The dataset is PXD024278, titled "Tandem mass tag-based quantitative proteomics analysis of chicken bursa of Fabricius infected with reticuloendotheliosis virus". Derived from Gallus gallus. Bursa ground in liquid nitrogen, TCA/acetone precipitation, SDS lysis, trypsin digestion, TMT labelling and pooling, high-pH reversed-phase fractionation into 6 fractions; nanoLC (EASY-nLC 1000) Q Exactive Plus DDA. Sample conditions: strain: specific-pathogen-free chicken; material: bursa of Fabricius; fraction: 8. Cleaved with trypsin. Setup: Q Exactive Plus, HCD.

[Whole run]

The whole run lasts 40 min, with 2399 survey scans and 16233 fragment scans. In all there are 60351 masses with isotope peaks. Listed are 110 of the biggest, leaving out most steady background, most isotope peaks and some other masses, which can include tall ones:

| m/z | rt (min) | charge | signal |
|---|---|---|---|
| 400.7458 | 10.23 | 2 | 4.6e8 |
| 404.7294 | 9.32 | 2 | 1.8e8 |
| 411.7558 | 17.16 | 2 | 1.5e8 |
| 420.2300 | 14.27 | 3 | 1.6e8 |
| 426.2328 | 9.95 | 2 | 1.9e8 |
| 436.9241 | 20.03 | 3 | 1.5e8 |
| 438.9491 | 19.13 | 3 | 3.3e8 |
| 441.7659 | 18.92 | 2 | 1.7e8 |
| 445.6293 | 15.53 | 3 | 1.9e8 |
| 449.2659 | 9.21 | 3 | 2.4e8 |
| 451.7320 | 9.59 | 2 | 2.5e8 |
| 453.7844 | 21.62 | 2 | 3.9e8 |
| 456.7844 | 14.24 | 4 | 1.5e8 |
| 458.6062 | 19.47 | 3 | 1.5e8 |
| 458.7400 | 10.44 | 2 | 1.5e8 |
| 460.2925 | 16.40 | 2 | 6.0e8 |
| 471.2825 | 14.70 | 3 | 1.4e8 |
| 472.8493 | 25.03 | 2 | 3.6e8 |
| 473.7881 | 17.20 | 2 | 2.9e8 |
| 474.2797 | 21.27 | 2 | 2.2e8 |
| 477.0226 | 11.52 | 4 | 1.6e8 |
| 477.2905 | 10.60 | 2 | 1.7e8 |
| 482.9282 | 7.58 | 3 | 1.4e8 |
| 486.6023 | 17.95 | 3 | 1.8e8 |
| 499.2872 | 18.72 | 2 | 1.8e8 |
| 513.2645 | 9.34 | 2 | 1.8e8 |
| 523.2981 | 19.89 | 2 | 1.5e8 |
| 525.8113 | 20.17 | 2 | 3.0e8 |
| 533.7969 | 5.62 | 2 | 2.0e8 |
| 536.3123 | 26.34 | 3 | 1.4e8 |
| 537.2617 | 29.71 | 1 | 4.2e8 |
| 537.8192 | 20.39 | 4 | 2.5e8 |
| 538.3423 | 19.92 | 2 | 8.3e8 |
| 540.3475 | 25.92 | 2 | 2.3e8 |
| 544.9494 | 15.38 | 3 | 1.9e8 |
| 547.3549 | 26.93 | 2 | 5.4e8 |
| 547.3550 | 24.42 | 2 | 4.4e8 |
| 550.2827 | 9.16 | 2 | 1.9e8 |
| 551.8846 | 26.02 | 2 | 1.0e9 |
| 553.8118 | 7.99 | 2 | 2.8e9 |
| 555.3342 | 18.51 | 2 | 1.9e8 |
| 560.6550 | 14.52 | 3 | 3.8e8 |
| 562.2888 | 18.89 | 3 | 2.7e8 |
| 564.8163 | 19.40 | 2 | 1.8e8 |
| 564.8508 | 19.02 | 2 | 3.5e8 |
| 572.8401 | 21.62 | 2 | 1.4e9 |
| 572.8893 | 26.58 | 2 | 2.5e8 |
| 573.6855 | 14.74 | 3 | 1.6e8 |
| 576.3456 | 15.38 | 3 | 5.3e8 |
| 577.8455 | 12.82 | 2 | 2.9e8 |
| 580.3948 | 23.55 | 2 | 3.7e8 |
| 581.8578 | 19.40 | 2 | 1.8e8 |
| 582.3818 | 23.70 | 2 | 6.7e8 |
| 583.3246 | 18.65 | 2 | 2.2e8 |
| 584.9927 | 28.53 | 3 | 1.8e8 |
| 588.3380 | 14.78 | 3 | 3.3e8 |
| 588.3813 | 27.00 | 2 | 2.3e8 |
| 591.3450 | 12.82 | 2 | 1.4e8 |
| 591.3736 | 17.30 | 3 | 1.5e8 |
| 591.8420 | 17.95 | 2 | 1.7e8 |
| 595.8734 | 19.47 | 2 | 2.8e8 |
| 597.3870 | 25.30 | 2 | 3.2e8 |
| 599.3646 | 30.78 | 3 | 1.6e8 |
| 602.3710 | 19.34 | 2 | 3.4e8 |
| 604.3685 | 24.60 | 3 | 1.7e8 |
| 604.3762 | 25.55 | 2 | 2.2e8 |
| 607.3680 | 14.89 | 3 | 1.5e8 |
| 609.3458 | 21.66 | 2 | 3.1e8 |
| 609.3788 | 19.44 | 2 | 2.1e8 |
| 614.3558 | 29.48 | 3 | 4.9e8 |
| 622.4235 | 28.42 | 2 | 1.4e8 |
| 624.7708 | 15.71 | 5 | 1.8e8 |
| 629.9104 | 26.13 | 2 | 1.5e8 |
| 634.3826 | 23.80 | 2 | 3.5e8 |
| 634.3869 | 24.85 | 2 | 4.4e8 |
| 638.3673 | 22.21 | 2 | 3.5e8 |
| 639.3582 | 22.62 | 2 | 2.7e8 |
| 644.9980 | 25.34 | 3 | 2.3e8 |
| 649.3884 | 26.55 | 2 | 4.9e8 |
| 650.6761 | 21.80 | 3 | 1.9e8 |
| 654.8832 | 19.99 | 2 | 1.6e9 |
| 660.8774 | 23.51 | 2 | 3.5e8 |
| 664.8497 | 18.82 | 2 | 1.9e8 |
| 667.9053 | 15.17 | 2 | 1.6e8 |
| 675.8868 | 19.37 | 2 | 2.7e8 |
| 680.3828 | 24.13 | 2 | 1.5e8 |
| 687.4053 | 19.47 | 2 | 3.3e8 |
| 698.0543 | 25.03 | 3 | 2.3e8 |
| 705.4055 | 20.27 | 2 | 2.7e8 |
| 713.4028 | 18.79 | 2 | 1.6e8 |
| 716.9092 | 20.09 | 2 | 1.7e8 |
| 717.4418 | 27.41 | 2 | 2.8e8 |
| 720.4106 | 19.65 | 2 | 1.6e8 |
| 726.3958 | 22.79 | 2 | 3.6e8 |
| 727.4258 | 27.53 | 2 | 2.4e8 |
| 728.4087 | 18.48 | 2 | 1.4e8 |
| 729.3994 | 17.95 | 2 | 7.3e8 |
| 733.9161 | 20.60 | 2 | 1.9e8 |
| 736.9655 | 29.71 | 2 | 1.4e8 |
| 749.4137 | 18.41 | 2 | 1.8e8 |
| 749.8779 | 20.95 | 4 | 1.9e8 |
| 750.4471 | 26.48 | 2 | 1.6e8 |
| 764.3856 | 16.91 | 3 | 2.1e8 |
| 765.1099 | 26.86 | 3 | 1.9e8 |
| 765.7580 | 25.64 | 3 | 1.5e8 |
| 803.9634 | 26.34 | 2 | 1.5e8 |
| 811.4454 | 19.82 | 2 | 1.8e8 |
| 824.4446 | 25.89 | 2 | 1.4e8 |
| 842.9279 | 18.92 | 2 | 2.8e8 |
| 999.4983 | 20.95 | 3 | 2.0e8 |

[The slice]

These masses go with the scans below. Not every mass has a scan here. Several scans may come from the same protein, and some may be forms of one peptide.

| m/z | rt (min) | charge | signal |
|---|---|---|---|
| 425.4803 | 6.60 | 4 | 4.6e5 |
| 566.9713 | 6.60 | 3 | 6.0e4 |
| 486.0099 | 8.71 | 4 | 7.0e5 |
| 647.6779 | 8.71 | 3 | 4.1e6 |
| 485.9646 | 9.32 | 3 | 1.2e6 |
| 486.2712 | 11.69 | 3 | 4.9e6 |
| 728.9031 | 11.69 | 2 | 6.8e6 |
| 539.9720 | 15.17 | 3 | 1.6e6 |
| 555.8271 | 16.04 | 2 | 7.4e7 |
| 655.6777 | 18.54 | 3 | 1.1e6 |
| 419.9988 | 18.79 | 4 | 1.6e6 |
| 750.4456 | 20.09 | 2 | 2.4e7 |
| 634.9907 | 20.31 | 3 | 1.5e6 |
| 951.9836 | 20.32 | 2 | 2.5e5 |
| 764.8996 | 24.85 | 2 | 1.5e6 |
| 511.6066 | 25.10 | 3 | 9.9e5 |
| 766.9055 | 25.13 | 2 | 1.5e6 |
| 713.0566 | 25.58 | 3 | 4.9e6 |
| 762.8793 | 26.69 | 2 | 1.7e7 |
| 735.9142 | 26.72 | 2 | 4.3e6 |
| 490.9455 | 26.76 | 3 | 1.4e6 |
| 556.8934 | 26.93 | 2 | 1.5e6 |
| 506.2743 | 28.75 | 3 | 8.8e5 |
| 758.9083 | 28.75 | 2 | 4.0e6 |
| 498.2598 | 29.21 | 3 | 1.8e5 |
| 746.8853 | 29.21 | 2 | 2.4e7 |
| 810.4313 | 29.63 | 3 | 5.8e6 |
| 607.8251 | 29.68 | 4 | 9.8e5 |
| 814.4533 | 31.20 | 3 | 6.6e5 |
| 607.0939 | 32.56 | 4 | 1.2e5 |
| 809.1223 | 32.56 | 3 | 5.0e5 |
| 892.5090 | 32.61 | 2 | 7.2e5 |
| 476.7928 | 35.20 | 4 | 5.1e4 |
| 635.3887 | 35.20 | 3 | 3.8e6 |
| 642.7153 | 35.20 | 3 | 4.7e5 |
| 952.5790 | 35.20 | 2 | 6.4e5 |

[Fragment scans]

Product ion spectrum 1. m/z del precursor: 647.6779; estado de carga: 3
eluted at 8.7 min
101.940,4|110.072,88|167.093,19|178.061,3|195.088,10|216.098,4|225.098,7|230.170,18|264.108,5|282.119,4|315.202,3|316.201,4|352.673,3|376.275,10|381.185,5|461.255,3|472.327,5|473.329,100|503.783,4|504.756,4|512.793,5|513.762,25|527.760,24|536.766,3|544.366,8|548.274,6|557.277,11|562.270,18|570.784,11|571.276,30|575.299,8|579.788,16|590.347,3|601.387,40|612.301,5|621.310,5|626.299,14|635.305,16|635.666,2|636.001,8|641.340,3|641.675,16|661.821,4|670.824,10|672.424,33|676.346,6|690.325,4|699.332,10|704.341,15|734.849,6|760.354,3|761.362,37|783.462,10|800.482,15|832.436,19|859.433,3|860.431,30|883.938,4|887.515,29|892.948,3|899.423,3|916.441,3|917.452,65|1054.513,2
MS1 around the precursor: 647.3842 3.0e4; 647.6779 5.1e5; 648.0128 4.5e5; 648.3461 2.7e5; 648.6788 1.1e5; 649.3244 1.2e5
Annotated peaks: 376.275 y1; 473.329 y2; 544.366 y3; 601.387 y4; 672.424 y5; 800.482 y6; 887.515 y7; 512.793 y8(2+); 461.255 b3; 575.299 b4; 704.341 b5; 761.362 b6; 860.431 b7; 917.452 b8; 1054.513 b9; 527.760 b9(2+); 571.276 b10(2+); 635.305 b11(2+); 670.824 b12(2+); 699.332 b13(2+); 734.849 b14(2+); 783.462 y6-17; 503.783 y8-18(2+); 562.270 b10-18(2+); 626.299 b11-18(2+); 661.821 b12-18(2+); 690.325 b13-18(2+); 676.346 a5; 832.436 a7; 641.675 p-18(3+); 167.093 GH-28 internal; 195.088 GH internal; 216.098 SQ internal; 225.098 HS internal; 264.108 GHS-18 internal; 282.119 GHS internal; 381.185 VGHS internal; 110.072 H immonium; 230.170 cleaved tag
Best candidate: (+229.16)-GSSNEGVGHSQAGAPK(+229.16)
Estimated probability: 99%

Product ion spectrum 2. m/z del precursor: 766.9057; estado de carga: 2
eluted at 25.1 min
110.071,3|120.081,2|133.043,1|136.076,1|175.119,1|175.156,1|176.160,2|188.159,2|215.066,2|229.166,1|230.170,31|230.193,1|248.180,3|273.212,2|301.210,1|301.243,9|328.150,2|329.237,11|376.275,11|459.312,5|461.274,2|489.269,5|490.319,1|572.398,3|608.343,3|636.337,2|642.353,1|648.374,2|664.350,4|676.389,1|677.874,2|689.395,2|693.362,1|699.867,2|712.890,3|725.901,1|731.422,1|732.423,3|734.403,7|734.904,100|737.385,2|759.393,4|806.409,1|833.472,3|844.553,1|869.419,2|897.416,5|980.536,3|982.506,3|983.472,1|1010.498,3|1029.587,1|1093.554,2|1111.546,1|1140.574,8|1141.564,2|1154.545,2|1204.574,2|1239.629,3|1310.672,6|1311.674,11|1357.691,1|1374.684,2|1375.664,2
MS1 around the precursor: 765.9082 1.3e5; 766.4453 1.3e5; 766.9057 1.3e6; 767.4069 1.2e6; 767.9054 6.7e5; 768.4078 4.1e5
Annotated peaks: 376.275 y1; 1204.574 y7; 329.237 b1; 489.269 b2; 636.337 b3; 737.385 b4; 897.416 b5; 1010.498 b6; 459.312 y2-64; 572.398 y3-64; 732.423 y4-64; 833.472 y5-64; 980.536 y6-64; 1140.574 y7-64; 301.243 a1; 461.274 a2; 608.343 a3; 869.419 a5; 982.506 a6; 734.904 p-64(2+); 120.081 F immonium; 133.043 C(cam) immonium; 230.170 cleaved tag
Best candidate: (+229.16)-VC(+57.02)FTC(+57.02)LM(+15.99)K(+229.16)
Estimated probability: 99%

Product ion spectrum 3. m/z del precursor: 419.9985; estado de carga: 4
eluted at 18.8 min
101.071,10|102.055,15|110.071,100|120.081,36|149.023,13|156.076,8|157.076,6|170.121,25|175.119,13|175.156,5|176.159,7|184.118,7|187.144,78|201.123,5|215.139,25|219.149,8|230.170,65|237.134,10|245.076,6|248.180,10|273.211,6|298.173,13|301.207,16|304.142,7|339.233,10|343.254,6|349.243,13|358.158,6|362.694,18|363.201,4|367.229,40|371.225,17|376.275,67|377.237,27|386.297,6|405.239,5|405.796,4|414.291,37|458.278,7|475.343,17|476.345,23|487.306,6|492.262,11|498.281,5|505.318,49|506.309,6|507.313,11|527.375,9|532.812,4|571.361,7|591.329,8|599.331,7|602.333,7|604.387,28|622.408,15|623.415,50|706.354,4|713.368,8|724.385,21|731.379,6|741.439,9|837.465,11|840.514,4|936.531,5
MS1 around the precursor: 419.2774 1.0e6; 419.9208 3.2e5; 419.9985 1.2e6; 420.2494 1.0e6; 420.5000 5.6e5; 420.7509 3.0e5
Annotated peaks: 376.275 y1; 505.318 y2; 604.387 y3; 741.439 y4; 371.225 y4(2+); 840.514 y5; 599.331 y8(2+); 367.229 b1; 184.118 b1(2+); 298.173 b3(2+); 724.385 b4; 362.694 b4(2+); 837.465 b5; 936.531 b6; 487.306 y2-18; 532.812 y7-18(2+); 339.233 a1; 358.158 LDE internal; 102.055 E immonium; 110.071 H immonium; 230.170 cleaved tag
Best candidate: (+229.16)-HLDEIVHVEK(+229.16)
Estimated probability: 99%

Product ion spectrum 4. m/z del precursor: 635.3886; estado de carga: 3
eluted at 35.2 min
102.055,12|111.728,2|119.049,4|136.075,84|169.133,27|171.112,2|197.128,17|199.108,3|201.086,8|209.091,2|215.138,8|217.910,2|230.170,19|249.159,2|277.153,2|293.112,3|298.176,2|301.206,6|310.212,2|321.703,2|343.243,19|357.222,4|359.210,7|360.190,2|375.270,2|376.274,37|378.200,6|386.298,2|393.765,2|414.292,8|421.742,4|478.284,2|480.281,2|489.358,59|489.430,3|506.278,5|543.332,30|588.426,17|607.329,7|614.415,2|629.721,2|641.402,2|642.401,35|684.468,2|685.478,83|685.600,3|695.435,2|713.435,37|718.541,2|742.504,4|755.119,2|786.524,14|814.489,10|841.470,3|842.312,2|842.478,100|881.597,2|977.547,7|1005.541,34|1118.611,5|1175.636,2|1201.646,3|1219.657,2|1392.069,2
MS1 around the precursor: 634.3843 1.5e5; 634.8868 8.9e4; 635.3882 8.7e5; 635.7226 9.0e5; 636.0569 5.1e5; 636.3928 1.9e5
Annotated peaks: 376.274 y1; 489.358 y2; 588.426 y3; 685.478 y4; 343.243 y4(2+); 786.524 y5; 393.765 y5(2+); 301.206 b1; 414.292 b2; 543.332 b3; 642.401 b4; 713.435 b5; 842.478 b6; 1005.541 b7; 881.597 y6-18; 386.298 a2; 814.489 a6; 977.547 a7; 169.133 PV-28 internal; 171.112 VA internal; 197.128 PV internal; 199.108 TP internal; 201.086 AE internal; 215.138 LT internal; 249.159 YL-28 internal; 277.153 YL internal; 293.112 EY internal; 298.176 TPV internal; 310.212 PVL internal; 360.190 YLT-18 internal; 378.200 YLT internal; 102.055 E immonium; 136.075 Y immonium; 230.170 cleaved tag
Best candidate: (+229.16)-ALEVAEYLTPVLK(+229.16)
Estimated probability: 99%

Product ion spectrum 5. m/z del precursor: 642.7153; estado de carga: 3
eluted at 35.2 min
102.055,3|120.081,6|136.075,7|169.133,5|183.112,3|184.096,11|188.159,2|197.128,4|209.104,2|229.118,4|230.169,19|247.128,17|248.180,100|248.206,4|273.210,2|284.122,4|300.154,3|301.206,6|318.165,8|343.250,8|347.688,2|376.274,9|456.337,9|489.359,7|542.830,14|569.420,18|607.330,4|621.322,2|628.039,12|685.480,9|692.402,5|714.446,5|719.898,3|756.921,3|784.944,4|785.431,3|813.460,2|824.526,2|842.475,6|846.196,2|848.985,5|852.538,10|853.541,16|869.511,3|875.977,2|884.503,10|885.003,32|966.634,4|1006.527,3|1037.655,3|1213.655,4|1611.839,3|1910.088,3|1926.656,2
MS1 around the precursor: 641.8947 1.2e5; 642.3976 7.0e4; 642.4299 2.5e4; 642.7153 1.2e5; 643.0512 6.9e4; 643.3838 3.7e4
Annotated peaks: nothing assigned
Best candidate: no confident match

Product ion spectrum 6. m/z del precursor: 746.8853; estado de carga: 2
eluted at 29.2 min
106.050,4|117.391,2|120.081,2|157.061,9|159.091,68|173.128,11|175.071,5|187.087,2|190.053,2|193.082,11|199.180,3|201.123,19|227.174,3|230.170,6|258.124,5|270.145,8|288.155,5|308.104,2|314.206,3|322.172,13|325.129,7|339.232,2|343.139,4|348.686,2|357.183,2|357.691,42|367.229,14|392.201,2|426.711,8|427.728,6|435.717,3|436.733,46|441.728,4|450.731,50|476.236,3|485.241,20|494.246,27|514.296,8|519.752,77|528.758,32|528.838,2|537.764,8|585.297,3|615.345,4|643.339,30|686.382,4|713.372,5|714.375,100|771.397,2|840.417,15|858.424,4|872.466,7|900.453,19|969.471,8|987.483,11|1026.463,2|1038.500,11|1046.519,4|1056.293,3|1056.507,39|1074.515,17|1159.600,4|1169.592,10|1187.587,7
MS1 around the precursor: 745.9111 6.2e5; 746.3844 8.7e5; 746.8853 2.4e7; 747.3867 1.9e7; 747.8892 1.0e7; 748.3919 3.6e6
Annotated peaks: 106.050 y1; 193.082 y2; 367.229 b1; 514.296 b2; 643.339 b3; 714.375 b4; 900.453 b5; 450.731 b5(2+); 987.483 b6; 494.246 b6(2+); 1074.515 b7; 537.764 b7(2+); 175.071 y2-18; 288.155 y3-18; 441.728 b5-18(2+); 969.471 b6-18; 485.241 b6-18(2+); 1056.507 b7-18; 528.758 b7-18(2+); 1169.592 b8-18; 585.297 b8-18(2+); 339.232 a1; 615.345 a3; 686.382 a4; 1046.519 a7; 173.128 SL-28 internal; 199.180 LL-28 internal; 201.123 SL internal; 227.174 LL internal; 258.124 AW internal; 314.206 SLL internal; 120.081 F immonium; 159.091 W immonium; 230.170 cleaved tag
Best candidate: (+229.16)-HFEAWSSLLSS
Estimated probability: 99%

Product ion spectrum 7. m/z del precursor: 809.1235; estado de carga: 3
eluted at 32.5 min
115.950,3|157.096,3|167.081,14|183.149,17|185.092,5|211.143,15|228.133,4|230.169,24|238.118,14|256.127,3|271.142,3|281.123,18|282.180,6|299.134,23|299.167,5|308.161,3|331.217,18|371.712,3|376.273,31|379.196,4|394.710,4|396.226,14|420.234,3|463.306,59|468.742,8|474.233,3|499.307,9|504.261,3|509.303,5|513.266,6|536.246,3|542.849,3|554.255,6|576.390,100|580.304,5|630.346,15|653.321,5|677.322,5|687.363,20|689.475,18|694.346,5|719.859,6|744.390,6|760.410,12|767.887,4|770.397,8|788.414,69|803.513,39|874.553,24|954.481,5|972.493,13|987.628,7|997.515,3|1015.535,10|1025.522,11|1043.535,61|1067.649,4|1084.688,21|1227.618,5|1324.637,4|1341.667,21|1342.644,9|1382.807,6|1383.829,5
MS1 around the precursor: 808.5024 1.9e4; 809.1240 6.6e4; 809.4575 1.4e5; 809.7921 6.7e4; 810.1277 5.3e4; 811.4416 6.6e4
Annotated peaks: 376.273 y1; 463.306 y2; 576.390 y3; 689.475 y4; 803.513 y5; 874.553 y6; 987.628 y7; 1084.688 y8; 542.849 y8(2+); 1382.807 y11; 331.217 b1; 499.307 b3; 630.346 b4; 687.363 b5; 788.414 b6; 972.493 b8; 1043.535 b9; 1227.618 b11; 1341.667 b12; 1067.649 y8-17; 770.397 b6-18; 954.481 b8-18; 1025.522 b9-18; 1324.637 b12-17; 1015.535 a9; 157.096 PS-28 internal; 167.081 PS-18 internal; 183.149 PL-28 internal; 185.092 PS internal; 211.143 PL internal; 228.133 NI internal; 238.118 GTP-18 internal; 256.127 GTP internal; 281.123 PSN-18 internal; 282.180 PLA internal; 299.134 PSN internal; 509.303 PLANI internal; 554.255 PSAPSN internal; 580.304 PSNPLA internal; 230.169 cleaved tag
Best candidate: (+229.16)-TPAMGTPSAPSNPLANILSK(+229.16)
Estimated probability: 99%

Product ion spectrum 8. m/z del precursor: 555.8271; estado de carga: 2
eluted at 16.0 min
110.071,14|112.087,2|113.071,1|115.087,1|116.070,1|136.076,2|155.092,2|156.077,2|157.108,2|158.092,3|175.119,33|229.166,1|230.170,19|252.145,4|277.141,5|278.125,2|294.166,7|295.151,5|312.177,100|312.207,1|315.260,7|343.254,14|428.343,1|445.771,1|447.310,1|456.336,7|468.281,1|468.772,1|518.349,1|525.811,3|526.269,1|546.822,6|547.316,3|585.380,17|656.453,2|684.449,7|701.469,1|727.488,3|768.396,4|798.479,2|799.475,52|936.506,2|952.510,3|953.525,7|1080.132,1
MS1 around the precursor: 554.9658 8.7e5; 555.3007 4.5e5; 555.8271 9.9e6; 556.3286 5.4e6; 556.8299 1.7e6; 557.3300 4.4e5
Annotated peaks: 175.119 y1; 312.177 y2; 526.269 y4; 768.396 y6; 343.254 b1; 456.336 b2; 585.380 b3; 684.449 b4; 799.475 b5; 468.772 b6(2+); 157.108 y1-18; 158.092 y1-17; 294.166 y2-18; 295.151 y2-17; 315.260 a1; 428.343 a2; 656.453 a4; 546.822 p-18(2+); 547.316 p-17(2+); 110.071 H immonium; 112.087 R-17 immonium; 230.170 cleaved tag
Best candidate: (+229.16)-LLEVDHR
Estimated probability: 99%

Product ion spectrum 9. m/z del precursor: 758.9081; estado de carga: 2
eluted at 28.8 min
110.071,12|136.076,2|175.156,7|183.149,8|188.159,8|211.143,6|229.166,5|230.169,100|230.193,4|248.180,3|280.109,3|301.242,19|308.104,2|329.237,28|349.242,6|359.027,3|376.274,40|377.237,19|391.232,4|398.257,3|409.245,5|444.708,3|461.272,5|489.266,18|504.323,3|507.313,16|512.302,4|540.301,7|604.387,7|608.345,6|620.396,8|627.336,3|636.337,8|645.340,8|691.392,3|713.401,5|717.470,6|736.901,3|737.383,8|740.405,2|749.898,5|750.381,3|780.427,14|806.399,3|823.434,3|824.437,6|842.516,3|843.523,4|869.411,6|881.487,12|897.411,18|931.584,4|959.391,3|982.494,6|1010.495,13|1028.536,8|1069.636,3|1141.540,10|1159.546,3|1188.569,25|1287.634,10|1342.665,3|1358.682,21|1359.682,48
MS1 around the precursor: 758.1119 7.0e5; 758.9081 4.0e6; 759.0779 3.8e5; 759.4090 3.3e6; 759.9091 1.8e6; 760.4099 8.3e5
Compared with scan 2, this peptide measures about 16.00 Da lighter. The peaks in common include scan 2's b1, b2, b3, b4, b5, b6 and y1. Moved by the same mass: scan 2's y7 to 1188.569.
Annotated peaks: 376.274 y1; 507.313 y2; 620.396 y3; 780.427 y4; 1028.536 y6; 1188.569 y7; 329.237 b1; 489.266 b2; 636.337 b3; 737.383 b4; 897.411 b5; 1010.495 b6; 1141.540 b7; 301.242 a1; 461.272 a2; 608.345 a3; 869.411 a5; 982.494 a6; 749.898 p-18(2+); 280.109 C(+57.02)F-28 internal; 308.104 C(+57.02)F internal; 230.169 cleaved tag
Best candidate: (+229.16)-VC(+57.02)FTC(+57.02)LMK(+229.16)
Estimated probability: 99%

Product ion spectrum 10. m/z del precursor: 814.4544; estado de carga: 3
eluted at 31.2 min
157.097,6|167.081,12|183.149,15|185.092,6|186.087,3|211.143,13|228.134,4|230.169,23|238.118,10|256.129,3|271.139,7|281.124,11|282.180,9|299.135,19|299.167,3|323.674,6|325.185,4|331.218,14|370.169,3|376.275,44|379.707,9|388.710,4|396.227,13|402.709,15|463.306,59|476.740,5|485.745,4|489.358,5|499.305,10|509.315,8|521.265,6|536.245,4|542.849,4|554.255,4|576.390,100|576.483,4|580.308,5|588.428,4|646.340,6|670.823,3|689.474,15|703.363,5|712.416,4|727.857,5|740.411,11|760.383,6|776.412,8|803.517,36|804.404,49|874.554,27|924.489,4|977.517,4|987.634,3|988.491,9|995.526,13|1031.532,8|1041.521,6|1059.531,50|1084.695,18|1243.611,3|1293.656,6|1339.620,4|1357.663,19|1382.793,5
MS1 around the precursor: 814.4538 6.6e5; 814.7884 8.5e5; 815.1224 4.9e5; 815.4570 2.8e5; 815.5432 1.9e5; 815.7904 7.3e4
Compared with scan 7, this peptide measures about 15.99 Da heavier. Shared peaks include that scan's y2, y3, y4, y5, y6, y7, y8 and y8(2+). Shifted by that mass: scan 7's b4 to 646.340, b5 to 703.363, b6 to 804.404, b8 to 988.491, b9 to 1059.531.
Annotated peaks: 376.275 y1; 463.306 y2; 576.390 y3; 689.474 y4; 803.517 y5; 874.554 y6; 987.634 y7; 1084.695 y8; 542.849 y8(2+); 331.218 b1; 499.305 b3; 646.340 b4; 703.363 b5; 804.404 b6; 988.491 b8; 1059.531 b9; 1243.611 b11; 1357.663 b12; 740.411 b6-64; 1041.521 b9-18; 1293.656 b12-64; 776.412 a6; 1031.532 a9; 157.097 PS-28 internal; 167.081 PS-18 internal; 183.149 PL-28 internal; 185.092 PS internal; 186.087 AN internal; 211.143 PL internal; 228.134 NI internal; 238.118 GTP-18 internal; 256.129 GTP internal; 281.124 PSN-18 internal; 282.180 PLA internal; 299.135 PSN internal; 325.185 NPL internal; 370.169 APSN internal; 554.255 PSAPSN internal; 580.308 PSNPLA internal; 230.169 cleaved tag
Best candidate: (+229.16)-TPAM(+15.99)GTPSAPSNPLANILSK(+229.16)
Estimated probability: 99%

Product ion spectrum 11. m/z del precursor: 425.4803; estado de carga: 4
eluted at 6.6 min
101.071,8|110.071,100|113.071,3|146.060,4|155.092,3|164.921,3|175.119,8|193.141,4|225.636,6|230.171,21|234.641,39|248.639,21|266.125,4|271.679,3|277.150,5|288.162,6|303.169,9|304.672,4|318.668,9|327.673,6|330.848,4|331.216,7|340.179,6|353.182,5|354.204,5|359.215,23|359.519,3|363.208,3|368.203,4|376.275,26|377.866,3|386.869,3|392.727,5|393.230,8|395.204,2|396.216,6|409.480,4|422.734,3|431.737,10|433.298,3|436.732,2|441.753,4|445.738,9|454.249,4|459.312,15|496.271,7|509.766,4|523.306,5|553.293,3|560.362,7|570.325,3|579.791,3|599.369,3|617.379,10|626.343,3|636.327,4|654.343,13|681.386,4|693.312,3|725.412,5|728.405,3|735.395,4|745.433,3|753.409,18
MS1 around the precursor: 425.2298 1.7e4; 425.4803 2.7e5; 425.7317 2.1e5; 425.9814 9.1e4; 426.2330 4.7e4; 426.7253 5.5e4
Annotated peaks: 376.275 y1; 523.306 y2; 359.215 b1; 496.271 b2; 248.639 b2(2+); 553.293 b3; 277.150 b3(2+); 654.343 b4; 327.673 b4(2+); 753.409 b5; 445.738 b6(2+); 509.766 b7(2+); 340.179 b7(3+); 459.312 y2-64; 560.362 y3-64; 617.379 y4-64; 396.216 y5-18(2+); 636.327 b4-18; 318.668 b4-18(2+); 735.395 b5-18; 368.203 b5-18(2+); 436.732 b6-18(2+); 579.791 b9-18(2+); 331.216 a1; 626.343 a4; 725.412 a5; 409.480 p-64(4+); 266.125 HQ internal; 395.204 HGTV internal; 101.071 Q immonium; 110.071 H immonium; 230.171 cleaved tag
Best candidate: (+229.16)-EHGTVHQGTM(+15.99)K(+229.16)
Estimated probability: 99%

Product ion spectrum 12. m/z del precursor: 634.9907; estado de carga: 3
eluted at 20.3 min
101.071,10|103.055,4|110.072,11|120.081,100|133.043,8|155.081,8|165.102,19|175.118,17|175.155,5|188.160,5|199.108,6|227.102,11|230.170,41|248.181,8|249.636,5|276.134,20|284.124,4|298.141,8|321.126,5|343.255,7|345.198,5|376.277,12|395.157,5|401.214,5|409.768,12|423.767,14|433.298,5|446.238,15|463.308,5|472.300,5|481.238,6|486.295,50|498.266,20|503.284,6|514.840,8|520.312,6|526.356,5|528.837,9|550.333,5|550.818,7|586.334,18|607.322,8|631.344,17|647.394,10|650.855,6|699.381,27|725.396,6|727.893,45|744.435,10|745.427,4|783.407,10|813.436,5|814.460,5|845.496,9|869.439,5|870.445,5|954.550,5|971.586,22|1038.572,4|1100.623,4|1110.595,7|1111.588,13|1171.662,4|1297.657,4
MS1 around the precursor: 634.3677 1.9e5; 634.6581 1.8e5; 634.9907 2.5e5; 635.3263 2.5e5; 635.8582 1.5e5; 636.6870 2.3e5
Annotated peaks: 175.118 y1; 446.238 y4; 971.586 y7; 486.295 y7(2+); 1100.623 y8; 550.818 y8(2+); 1171.662 y9; 586.334 y9(2+); 650.855 y10(2+); 699.381 y11(2+); 727.893 y12(2+); 321.126 b2; 954.550 y7-17; 783.407 y13-17(2+); 155.081 GP internal; 199.108 PE-28 internal; 227.102 PE internal; 276.134 FQ internal; 284.124 GPE internal; 298.141 PEA internal; 526.356 PAK(+229.16) internal; 101.071 Q immonium; 120.081 F immonium; 230.170 cleaved tag
Best candidate: (+42.01)-MFQGPEAEPAK(+229.16)PSSR
Estimated probability: 99%

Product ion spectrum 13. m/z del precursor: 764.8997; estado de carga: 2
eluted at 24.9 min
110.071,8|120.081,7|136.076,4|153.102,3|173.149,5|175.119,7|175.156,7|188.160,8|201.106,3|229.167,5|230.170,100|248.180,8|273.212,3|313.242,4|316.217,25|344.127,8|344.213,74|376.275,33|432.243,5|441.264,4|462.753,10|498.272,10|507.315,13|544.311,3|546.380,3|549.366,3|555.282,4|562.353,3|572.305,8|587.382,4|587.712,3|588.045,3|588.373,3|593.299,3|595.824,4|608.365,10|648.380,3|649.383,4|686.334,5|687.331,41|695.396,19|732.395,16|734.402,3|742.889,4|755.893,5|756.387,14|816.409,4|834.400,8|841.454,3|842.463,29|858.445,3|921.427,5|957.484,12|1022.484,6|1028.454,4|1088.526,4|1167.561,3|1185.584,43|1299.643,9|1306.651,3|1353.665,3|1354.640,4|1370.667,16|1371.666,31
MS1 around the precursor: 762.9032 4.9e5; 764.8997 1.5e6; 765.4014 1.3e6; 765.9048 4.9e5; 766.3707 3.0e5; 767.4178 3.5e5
Annotated peaks: 376.275 y1; 507.315 y2; 608.365 y3; 695.396 y4; 842.463 y5; 957.484 y6; 1088.526 y7; 1185.584 y8; 593.299 y8(2+); 344.213 b1; 441.264 b2; 572.305 b3; 687.331 b4; 834.400 b5; 921.427 b6; 1022.484 b7; 1167.561 y8-18; 555.282 b3-17; 316.217 a1; 544.311 a3; 755.893 p-18(2+); 756.387 p-17(2+); 344.127 PMD internal; 120.081 F immonium; 230.170 cleaved tag
Best candidate: (+229.16)-NPMDFSTMK(+229.16)
Estimated probability: 99%

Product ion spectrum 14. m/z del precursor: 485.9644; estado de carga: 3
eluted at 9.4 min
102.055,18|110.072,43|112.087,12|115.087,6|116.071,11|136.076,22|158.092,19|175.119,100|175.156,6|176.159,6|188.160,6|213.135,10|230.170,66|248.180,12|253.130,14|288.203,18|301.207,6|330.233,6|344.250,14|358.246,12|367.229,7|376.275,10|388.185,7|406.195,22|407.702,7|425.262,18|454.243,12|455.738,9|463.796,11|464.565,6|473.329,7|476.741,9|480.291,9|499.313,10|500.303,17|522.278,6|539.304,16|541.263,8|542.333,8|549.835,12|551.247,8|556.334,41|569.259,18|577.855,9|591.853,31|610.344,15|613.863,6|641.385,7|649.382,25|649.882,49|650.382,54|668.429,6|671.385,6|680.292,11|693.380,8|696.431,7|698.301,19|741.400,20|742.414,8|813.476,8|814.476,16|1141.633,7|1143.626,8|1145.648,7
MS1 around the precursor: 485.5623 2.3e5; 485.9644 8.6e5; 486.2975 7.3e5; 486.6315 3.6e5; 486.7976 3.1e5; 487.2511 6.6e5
Annotated peaks: 175.119 y1; 741.400 y7; 549.835 y8(2+); 358.246 b2(2+); 463.796 b4(2+); 499.313 b5(2+); 556.334 b6(2+); 591.853 b7(2+); 641.385 b8(2+); 158.092 y1-17; 330.233 a1; 480.291 p-17(3+); 112.087 R-17 immonium; 230.170 cleaved tag
Best candidate: (+229.16)-QK(+229.16)PNANAVR
Estimated probability: 99%

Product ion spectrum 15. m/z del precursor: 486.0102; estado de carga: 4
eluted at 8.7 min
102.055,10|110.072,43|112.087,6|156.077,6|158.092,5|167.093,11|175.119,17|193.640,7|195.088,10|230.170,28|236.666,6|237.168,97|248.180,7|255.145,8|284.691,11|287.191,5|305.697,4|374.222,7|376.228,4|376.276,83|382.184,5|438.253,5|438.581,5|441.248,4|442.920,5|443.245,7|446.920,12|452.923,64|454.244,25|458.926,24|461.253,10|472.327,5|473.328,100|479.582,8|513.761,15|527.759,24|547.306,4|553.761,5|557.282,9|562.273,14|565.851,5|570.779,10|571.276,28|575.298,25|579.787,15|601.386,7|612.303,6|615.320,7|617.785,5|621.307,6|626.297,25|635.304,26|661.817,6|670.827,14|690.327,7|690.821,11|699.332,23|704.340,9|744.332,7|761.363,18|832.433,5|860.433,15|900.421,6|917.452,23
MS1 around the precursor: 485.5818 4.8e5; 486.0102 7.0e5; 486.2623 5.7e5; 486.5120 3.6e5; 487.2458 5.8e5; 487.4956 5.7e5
Same neutral mass as scan 1, at another charge and at about the same time. Recurring here: that scan's b9(2+), b10(2+), b11(2+), b12(2+), b13(2+), y1, y2 and y4.
Annotated peaks: 376.276 y1; 473.328 y2; 237.168 y2(2+); 601.386 y4; 287.191 b1; 374.222 b2; 461.253 b3; 575.298 b4; 704.340 b5; 761.363 b6; 860.433 b7; 917.452 b8; 527.759 b9(2+); 571.276 b10(2+); 635.304 b11(2+); 670.827 b12(2+); 699.332 b13(2+); 443.245 b3-18; 557.282 b4-18; 744.332 b6-17; 900.421 b8-17; 562.273 b10-18(2+); 626.297 b11-18(2+); 661.817 b12-18(2+); 690.327 b13-18(2+); 690.821 b13-17(2+); 547.306 a4; 832.433 a7; 167.093 GH-28 internal; 195.088 GH internal; 102.055 E immonium; 110.072 H immonium; 230.170 cleaved tag
Best candidate: (+229.16)-GSSNEGVGHSQAGAPK(+229.16)
Estimated probability: 99%

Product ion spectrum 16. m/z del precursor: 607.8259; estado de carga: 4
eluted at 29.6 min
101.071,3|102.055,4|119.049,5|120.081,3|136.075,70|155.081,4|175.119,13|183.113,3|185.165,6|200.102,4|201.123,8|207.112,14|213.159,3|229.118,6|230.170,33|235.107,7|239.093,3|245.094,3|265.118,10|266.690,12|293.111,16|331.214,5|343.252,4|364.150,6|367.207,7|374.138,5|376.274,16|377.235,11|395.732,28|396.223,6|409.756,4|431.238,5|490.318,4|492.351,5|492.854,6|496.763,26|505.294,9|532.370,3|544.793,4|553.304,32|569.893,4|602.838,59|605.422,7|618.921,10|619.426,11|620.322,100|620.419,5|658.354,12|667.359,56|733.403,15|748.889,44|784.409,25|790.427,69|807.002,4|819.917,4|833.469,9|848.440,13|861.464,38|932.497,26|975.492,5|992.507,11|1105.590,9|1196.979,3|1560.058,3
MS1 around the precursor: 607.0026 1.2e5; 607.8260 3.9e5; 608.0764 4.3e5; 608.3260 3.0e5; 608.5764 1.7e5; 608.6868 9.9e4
Annotated peaks: 175.119 y1; 532.370 y2; 266.690 y2(2+); 331.214 y3(2+); 395.732 y4(2+); 992.507 y6; 496.763 y6(2+); 1105.590 y7; 553.304 y7(2+); 602.838 y8(2+); 667.359 y9(2+); 748.889 y10(2+); 784.409 y11(2+); 819.917 y12(2+); 848.440 y13(2+); 377.235 b1; 505.294 b2; 620.322 b3; 733.403 b4; 790.427 b5; 861.464 b6; 932.497 b7; 975.492 y6-17; 544.793 y7-17(2+); 658.354 y9-18(2+); 833.469 a6; 183.113 LS-18 internal; 185.165 VL-28 internal; 200.102 GAA internal; 201.123 LS internal; 207.112 AY-28 internal; 213.159 VL internal; 229.118 DL internal; 235.107 AY internal; 265.118 YE-28 internal; 293.111 YE internal; 364.150 AYE internal; 101.071 Q immonium; 102.055 E immonium; 120.081 F immonium; 136.075 Y immonium; 230.170 cleaved tag
Best candidate: (+229.16)-FQDLGAAYEVLSDEEK(+229.16)R
Estimated probability: 99%

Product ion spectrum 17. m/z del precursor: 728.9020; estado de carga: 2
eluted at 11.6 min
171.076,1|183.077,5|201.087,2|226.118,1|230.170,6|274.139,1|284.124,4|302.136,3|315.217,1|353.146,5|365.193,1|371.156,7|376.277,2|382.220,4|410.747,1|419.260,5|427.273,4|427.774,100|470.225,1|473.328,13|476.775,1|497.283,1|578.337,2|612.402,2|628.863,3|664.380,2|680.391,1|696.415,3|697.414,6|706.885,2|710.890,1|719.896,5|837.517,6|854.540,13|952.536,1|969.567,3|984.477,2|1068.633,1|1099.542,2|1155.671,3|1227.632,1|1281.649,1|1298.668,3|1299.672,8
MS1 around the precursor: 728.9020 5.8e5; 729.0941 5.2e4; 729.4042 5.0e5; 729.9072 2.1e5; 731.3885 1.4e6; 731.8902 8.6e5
Annotated peaks: 376.277 y1; 473.328 y2; 854.540 y5; 427.774 y5(2+); 969.567 y6; 1068.633 y7; 1155.671 y8; 578.337 y8(2+); 628.863 y9(2+); 664.380 y10(2+); 201.087 b2; 302.136 b3; 984.477 b9; 612.402 y3-17; 837.517 y5-17; 419.260 y5-17(2+); 952.536 y6-17; 476.775 y6-17(2+); 183.077 b2-18; 284.124 b3-18; 371.156 b4-18; 470.225 b5-18; 274.139 a3; 719.896 p-18(2+); 226.118 PQ internal; 382.220 PQR internal; 230.170 cleaved tag
Best candidate: (+42.01)-SATSVDPQRPK(+229.16)
Estimated probability: 99%

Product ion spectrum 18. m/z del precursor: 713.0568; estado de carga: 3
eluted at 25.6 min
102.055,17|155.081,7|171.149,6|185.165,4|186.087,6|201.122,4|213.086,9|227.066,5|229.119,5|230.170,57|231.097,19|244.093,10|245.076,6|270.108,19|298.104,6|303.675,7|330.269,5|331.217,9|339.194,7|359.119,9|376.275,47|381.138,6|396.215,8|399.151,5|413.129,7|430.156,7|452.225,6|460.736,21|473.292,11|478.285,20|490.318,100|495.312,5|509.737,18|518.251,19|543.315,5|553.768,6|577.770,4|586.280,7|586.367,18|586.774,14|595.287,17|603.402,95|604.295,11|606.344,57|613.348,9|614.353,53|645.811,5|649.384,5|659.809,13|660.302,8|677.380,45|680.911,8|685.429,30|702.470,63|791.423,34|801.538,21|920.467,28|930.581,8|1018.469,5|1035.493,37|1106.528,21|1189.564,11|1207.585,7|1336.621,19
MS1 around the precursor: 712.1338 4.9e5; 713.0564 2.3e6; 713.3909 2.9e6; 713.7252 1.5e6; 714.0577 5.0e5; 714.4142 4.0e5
Annotated peaks: 376.275 y1; 490.318 y2; 603.402 y3; 702.470 y4; 801.538 y5; 930.581 y6; 331.217 b1; 478.285 b2; 606.344 b3; 677.380 b4; 791.423 b5; 920.467 b6; 1035.493 b7; 1106.528 b8; 1207.585 b9; 1336.621 b10; 473.292 y2-17; 1018.469 b7-17; 1189.564 b9-18; 649.384 a4; 186.087 AN internal; 201.122 EV-28 internal; 213.086 TE-18 internal; 227.066 ED-18 internal; 229.119 EV internal; 231.097 TE internal; 244.093 NE internal; 245.076 ED internal; 359.119 NED internal; 430.156 ANED internal; 102.055 E immonium; 230.170 cleaved tag
Best candidate: (+229.16)-TFQANEDATEVVLNK(+229.16)
Estimated probability: 99%

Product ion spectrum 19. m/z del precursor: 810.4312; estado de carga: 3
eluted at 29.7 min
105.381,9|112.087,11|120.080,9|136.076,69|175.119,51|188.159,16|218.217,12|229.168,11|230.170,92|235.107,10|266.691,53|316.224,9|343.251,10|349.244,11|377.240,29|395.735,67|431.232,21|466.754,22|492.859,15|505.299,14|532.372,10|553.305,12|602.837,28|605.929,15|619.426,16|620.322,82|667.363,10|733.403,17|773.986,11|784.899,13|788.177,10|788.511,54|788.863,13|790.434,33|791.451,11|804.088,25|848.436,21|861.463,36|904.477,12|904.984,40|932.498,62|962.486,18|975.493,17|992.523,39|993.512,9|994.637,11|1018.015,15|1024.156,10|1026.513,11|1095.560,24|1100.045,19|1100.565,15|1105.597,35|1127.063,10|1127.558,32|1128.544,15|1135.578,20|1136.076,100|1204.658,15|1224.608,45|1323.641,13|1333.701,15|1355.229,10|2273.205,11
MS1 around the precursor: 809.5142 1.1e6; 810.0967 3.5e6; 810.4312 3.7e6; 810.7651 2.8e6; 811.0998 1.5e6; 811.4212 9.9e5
Annotated peaks: 175.119 y1; 532.372 y2; 266.691 y2(2+); 395.735 y4(2+); 992.523 y6; 1105.597 y7; 553.305 y7(2+); 1204.658 y8; 602.837 y8(2+); 1333.701 y9; 667.363 y9(2+); 848.436 y13(2+); 904.984 y14(2+); 962.486 y15(2+); 1026.513 y16(2+); 377.240 b1; 505.299 b2; 620.322 b3; 733.403 b4; 790.434 b5; 861.463 b6; 932.498 b7; 1095.560 b8; 1224.608 b9; 975.493 y6-17; 1018.015 y16-17(2+); 349.244 a1; 804.088 p-18(3+); 235.107 AY internal; 112.087 R-17 immonium; 120.080 F immonium; 136.076 Y immonium; 230.170 cleaved tag
Best candidate: (+229.16)-FQDLGAAYEVLSDEEK(+229.16)R isolated at M+1
Estimated probability: 99%

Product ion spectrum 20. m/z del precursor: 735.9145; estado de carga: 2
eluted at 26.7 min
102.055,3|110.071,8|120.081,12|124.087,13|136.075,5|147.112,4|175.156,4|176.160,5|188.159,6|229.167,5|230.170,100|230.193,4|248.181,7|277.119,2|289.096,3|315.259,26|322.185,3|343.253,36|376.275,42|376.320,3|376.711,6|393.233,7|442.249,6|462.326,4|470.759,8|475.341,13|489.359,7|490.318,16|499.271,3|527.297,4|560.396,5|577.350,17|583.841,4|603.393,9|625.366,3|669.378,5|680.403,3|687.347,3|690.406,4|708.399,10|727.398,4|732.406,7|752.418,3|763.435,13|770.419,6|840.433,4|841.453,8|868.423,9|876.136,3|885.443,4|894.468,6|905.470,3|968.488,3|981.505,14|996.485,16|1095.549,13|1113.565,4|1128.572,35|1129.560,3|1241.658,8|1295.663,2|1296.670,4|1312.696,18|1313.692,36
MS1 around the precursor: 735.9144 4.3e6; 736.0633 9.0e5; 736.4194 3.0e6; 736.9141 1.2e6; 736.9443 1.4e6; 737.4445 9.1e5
Annotated peaks: 376.275 y1; 475.341 y2; 603.393 y3; 763.435 y4; 894.468 y5; 981.505 y6; 1128.572 y7; 343.253 b1; 490.318 b2; 577.350 b3; 708.399 b4; 868.423 b5; 996.485 b6; 1095.549 b7; 315.259 a1; 462.326 a2; 680.403 a4; 840.433 a5; 968.488 a6; 727.398 p-17(2+); 289.096 C(+57.02)Q internal; 120.081 F immonium; 230.170 cleaved tag
Best candidate: (+229.16)-IFSMC(+57.02)QVK(+229.16)
Estimated probability: 99%
Apparently also in the isolation window: (+229.16)-GPDGLTAFEATDNQAIK(+229.16), charge 3, m/z 736.06; its peaks: 489.359 y2; 499.271 b3; 560.396 y3; 669.378 b5; 770.419 b6

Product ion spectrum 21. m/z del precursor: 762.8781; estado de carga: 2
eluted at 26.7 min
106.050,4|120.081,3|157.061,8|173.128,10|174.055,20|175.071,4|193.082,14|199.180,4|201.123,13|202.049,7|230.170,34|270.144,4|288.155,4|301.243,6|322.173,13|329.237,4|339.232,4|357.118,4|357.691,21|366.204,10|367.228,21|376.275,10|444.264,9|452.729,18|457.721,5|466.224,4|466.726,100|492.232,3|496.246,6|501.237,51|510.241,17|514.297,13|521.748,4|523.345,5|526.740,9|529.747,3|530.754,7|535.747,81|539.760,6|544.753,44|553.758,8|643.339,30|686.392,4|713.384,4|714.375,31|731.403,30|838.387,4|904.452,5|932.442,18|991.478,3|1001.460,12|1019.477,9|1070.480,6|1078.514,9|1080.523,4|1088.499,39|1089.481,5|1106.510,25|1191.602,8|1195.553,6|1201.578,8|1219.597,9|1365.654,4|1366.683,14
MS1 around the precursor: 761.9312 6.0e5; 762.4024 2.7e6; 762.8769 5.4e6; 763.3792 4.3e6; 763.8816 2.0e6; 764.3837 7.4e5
Compared with scan 6, this peptide measures about 31.99 Da heavier. The peaks in common include that scan's b1, b2, b3, b4, y1 and y2. Moved by the same mass, divided by the ion's charge: scan 6's b5 to 932.442, b5(2+) to 466.726, b6 to 1019.477, b6(2+) to 510.241, b7 to 1106.510.
Annotated peaks: 106.050 y1; 193.082 y2; 367.228 b1; 514.297 b2; 643.339 b3; 714.375 b4; 932.442 b5; 466.726 b5(2+); 1019.477 b6; 510.241 b6(2+); 1106.510 b7; 553.758 b7(2+); 1219.597 b8; 175.071 y2-18; 288.155 y3-18; 457.721 b5-18(2+); 1001.460 b6-18; 501.237 b6-18(2+); 1088.499 b7-18; 544.753 b7-18(2+); 1201.578 b8-18; 339.232 a1; 904.452 a5; 991.478 a6; 1078.514 a7; 1191.602 a8; 173.128 SL-28 internal; 201.123 SL internal; 120.081 F immonium; 230.170 cleaved tag
Best candidate: (+229.16)-HFEAW(+31.99)SSLLSS
Estimated probability: 90%

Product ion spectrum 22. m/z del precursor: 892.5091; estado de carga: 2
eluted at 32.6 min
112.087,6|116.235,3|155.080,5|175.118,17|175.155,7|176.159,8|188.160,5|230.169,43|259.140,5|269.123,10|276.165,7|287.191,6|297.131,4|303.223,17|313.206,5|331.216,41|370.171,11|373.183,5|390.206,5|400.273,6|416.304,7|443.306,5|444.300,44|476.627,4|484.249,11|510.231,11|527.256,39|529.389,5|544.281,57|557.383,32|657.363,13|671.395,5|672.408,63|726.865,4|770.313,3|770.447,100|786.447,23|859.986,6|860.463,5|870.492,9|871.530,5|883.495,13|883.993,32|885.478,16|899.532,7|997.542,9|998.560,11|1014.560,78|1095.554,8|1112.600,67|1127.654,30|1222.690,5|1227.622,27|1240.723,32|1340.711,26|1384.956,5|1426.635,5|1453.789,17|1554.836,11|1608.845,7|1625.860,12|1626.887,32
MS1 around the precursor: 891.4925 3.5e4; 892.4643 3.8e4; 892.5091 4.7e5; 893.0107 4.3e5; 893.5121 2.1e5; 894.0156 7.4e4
Annotated peaks: 175.118 y1; 276.165 y2; 390.206 y3; 544.281 y5; 657.363 y6; 770.447 y7; 885.478 y8; 998.560 y9; 1112.600 y10; 1227.622 y11; 1340.711 y12; 1453.789 y13; 331.216 b1; 444.300 b2; 557.383 b3; 672.408 b4; 786.447 b5; 899.532 b6; 1014.560 b7; 1127.654 b8; 1240.723 b9; 259.140 y2-17; 373.183 y3-17; 527.256 y5-17; 997.542 b7-17; 303.223 a1; 416.304 a2; 529.389 a3; 883.495 p-18(2+); 883.993 p-17(2+); 155.080 PG internal; 269.123 PGN internal; 370.171 PGNT internal; 112.087 R-17 immonium; 230.169 cleaved tag
Best candidate: (+229.16)-TLLDNLDLLPGNTR
Estimated probability: 99%

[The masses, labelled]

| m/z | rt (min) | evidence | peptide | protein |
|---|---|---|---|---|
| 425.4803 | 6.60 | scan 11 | (+229.16)-EHGTVHQGTM(+15.99)K(+229.16) | RPRD2 |
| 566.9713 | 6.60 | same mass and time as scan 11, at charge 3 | (+229.16)-EHGTVHQGTM(+15.99)K(+229.16) | RPRD2 |
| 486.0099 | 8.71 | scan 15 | (+229.16)-GSSNEGVGHSQAGAPK(+229.16) | RPRD2 |
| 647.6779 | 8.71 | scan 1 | (+229.16)-GSSNEGVGHSQAGAPK(+229.16) | RPRD2 |
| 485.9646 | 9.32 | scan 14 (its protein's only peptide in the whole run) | (+229.16)-QK(+229.16)PNANAVR | HDAC7 (rests on one peptide) |
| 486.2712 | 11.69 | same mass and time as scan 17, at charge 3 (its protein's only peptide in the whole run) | (+42.01)-SATSVDPQRPK(+229.16) | YTH domain-containing family protein (Q5F3J9) (rests on one peptide) |
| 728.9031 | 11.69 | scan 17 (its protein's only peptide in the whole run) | (+42.01)-SATSVDPQRPK(+229.16) | YTH domain-containing family protein (Q5F3J9) (rests on one peptide) |
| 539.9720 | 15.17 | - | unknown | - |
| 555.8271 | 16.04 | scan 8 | (+229.16)-LLEVDHR | MT-CO2 |
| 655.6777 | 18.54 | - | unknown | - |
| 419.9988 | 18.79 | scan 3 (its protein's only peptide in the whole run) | (+229.16)-HLDEIVHVEK(+229.16) | AMPD2 (rests on one peptide) |
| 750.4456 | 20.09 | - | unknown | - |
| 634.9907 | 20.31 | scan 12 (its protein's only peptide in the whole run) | (+42.01)-MFQGPEAEPAK(+229.16)PSSR | Jupiter microtubule associated homolog 2 (A0A8V0Z3F8) (rests on one peptide) |
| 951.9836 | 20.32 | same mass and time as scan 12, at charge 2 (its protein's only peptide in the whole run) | (+42.01)-MFQGPEAEPAK(+229.16)PSSR | Jupiter microtubule associated homolog 2 (A0A8V0Z3F8) (rests on one peptide) |
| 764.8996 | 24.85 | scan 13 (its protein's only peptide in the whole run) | (+229.16)-NPMDFSTMK(+229.16) | BRD7 (rests on one peptide) |
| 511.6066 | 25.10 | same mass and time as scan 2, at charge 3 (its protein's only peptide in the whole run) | (+229.16)-VC(+57.02)FTC(+57.02)LM(+15.99)K(+229.16) | MPI (rests on one peptide) |
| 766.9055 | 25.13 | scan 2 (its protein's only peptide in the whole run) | (+229.16)-VC(+57.02)FTC(+57.02)LM(+15.99)K(+229.16) | MPI (rests on one peptide) |
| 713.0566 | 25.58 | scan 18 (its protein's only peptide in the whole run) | (+229.16)-TFQANEDATEVVLNK(+229.16) | NRP2 (rests on one peptide) |
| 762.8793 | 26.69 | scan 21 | (+229.16)-HFEAW(+31.99)SSLLSS | MT-CO2 |
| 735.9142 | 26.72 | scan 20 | (+229.16)-IFSMC(+57.02)QVK(+229.16) | SEC24A |
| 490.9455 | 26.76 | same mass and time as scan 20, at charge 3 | (+229.16)-IFSMC(+57.02)QVK(+229.16) | SEC24A |
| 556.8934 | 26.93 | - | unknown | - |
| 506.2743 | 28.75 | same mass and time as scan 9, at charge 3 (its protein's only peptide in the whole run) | (+229.16)-VC(+57.02)FTC(+57.02)LMK(+229.16) | MPI (rests on one peptide) |
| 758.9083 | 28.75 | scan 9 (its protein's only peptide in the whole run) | (+229.16)-VC(+57.02)FTC(+57.02)LMK(+229.16) | MPI (rests on one peptide) |
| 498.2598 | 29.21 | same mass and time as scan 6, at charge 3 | (+229.16)-HFEAWSSLLSS | MT-CO2 |
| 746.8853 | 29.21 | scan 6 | (+229.16)-HFEAWSSLLSS | MT-CO2 |
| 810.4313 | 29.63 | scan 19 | (+229.16)-FQDLGAAYEVLSDEEK(+229.16)R isolated at M+1 | DNAJB11 |
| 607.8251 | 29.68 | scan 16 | (+229.16)-FQDLGAAYEVLSDEEK(+229.16)R | DNAJB11 |
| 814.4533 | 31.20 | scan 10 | (+229.16)-TPAM(+15.99)GTPSAPSNPLANILSK(+229.16) | RPRD2 |
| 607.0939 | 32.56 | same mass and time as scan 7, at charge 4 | (+229.16)-TPAMGTPSAPSNPLANILSK(+229.16) | RPRD2 |
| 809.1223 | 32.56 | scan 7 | (+229.16)-TPAMGTPSAPSNPLANILSK(+229.16) | RPRD2 |
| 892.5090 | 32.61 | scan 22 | (+229.16)-TLLDNLDLLPGNTR | SEC24A |
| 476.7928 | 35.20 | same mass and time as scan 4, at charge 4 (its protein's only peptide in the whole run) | (+229.16)-ALEVAEYLTPVLK(+229.16) | ATG3 (rests on one peptide) |
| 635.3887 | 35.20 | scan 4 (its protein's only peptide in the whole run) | (+229.16)-ALEVAEYLTPVLK(+229.16) | ATG3 (rests on one peptide) |
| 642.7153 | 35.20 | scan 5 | unknown | - |
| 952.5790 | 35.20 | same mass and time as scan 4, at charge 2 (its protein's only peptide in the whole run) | (+229.16)-ALEVAEYLTPVLK(+229.16) | ATG3 (rests on one peptide) |

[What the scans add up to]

- Scans 1, 7, 10, 11 and 15: 3 peptides of Regulation of nuclear pre-mRNA domain-containing protein 2 (RPRD2, A0A8V1ADY4). These scans cover residues 499-518, 1040-1055 and 1328-1338 of its 1450 residues.
- Scans 6, 8 and 21: 2 peptides of Cytochrome c oxidase subunit 2 (MT-CO2, P18944). These scans cover residues 134-140 and 217-227 of its 227 residues.
- Scans 20 and 22: 2 peptides of SEC24 homolog A, COPII coat complex component (SEC24A, E1BSA7). These scans cover residues 535-548 and 931-938 of its 1100 residues.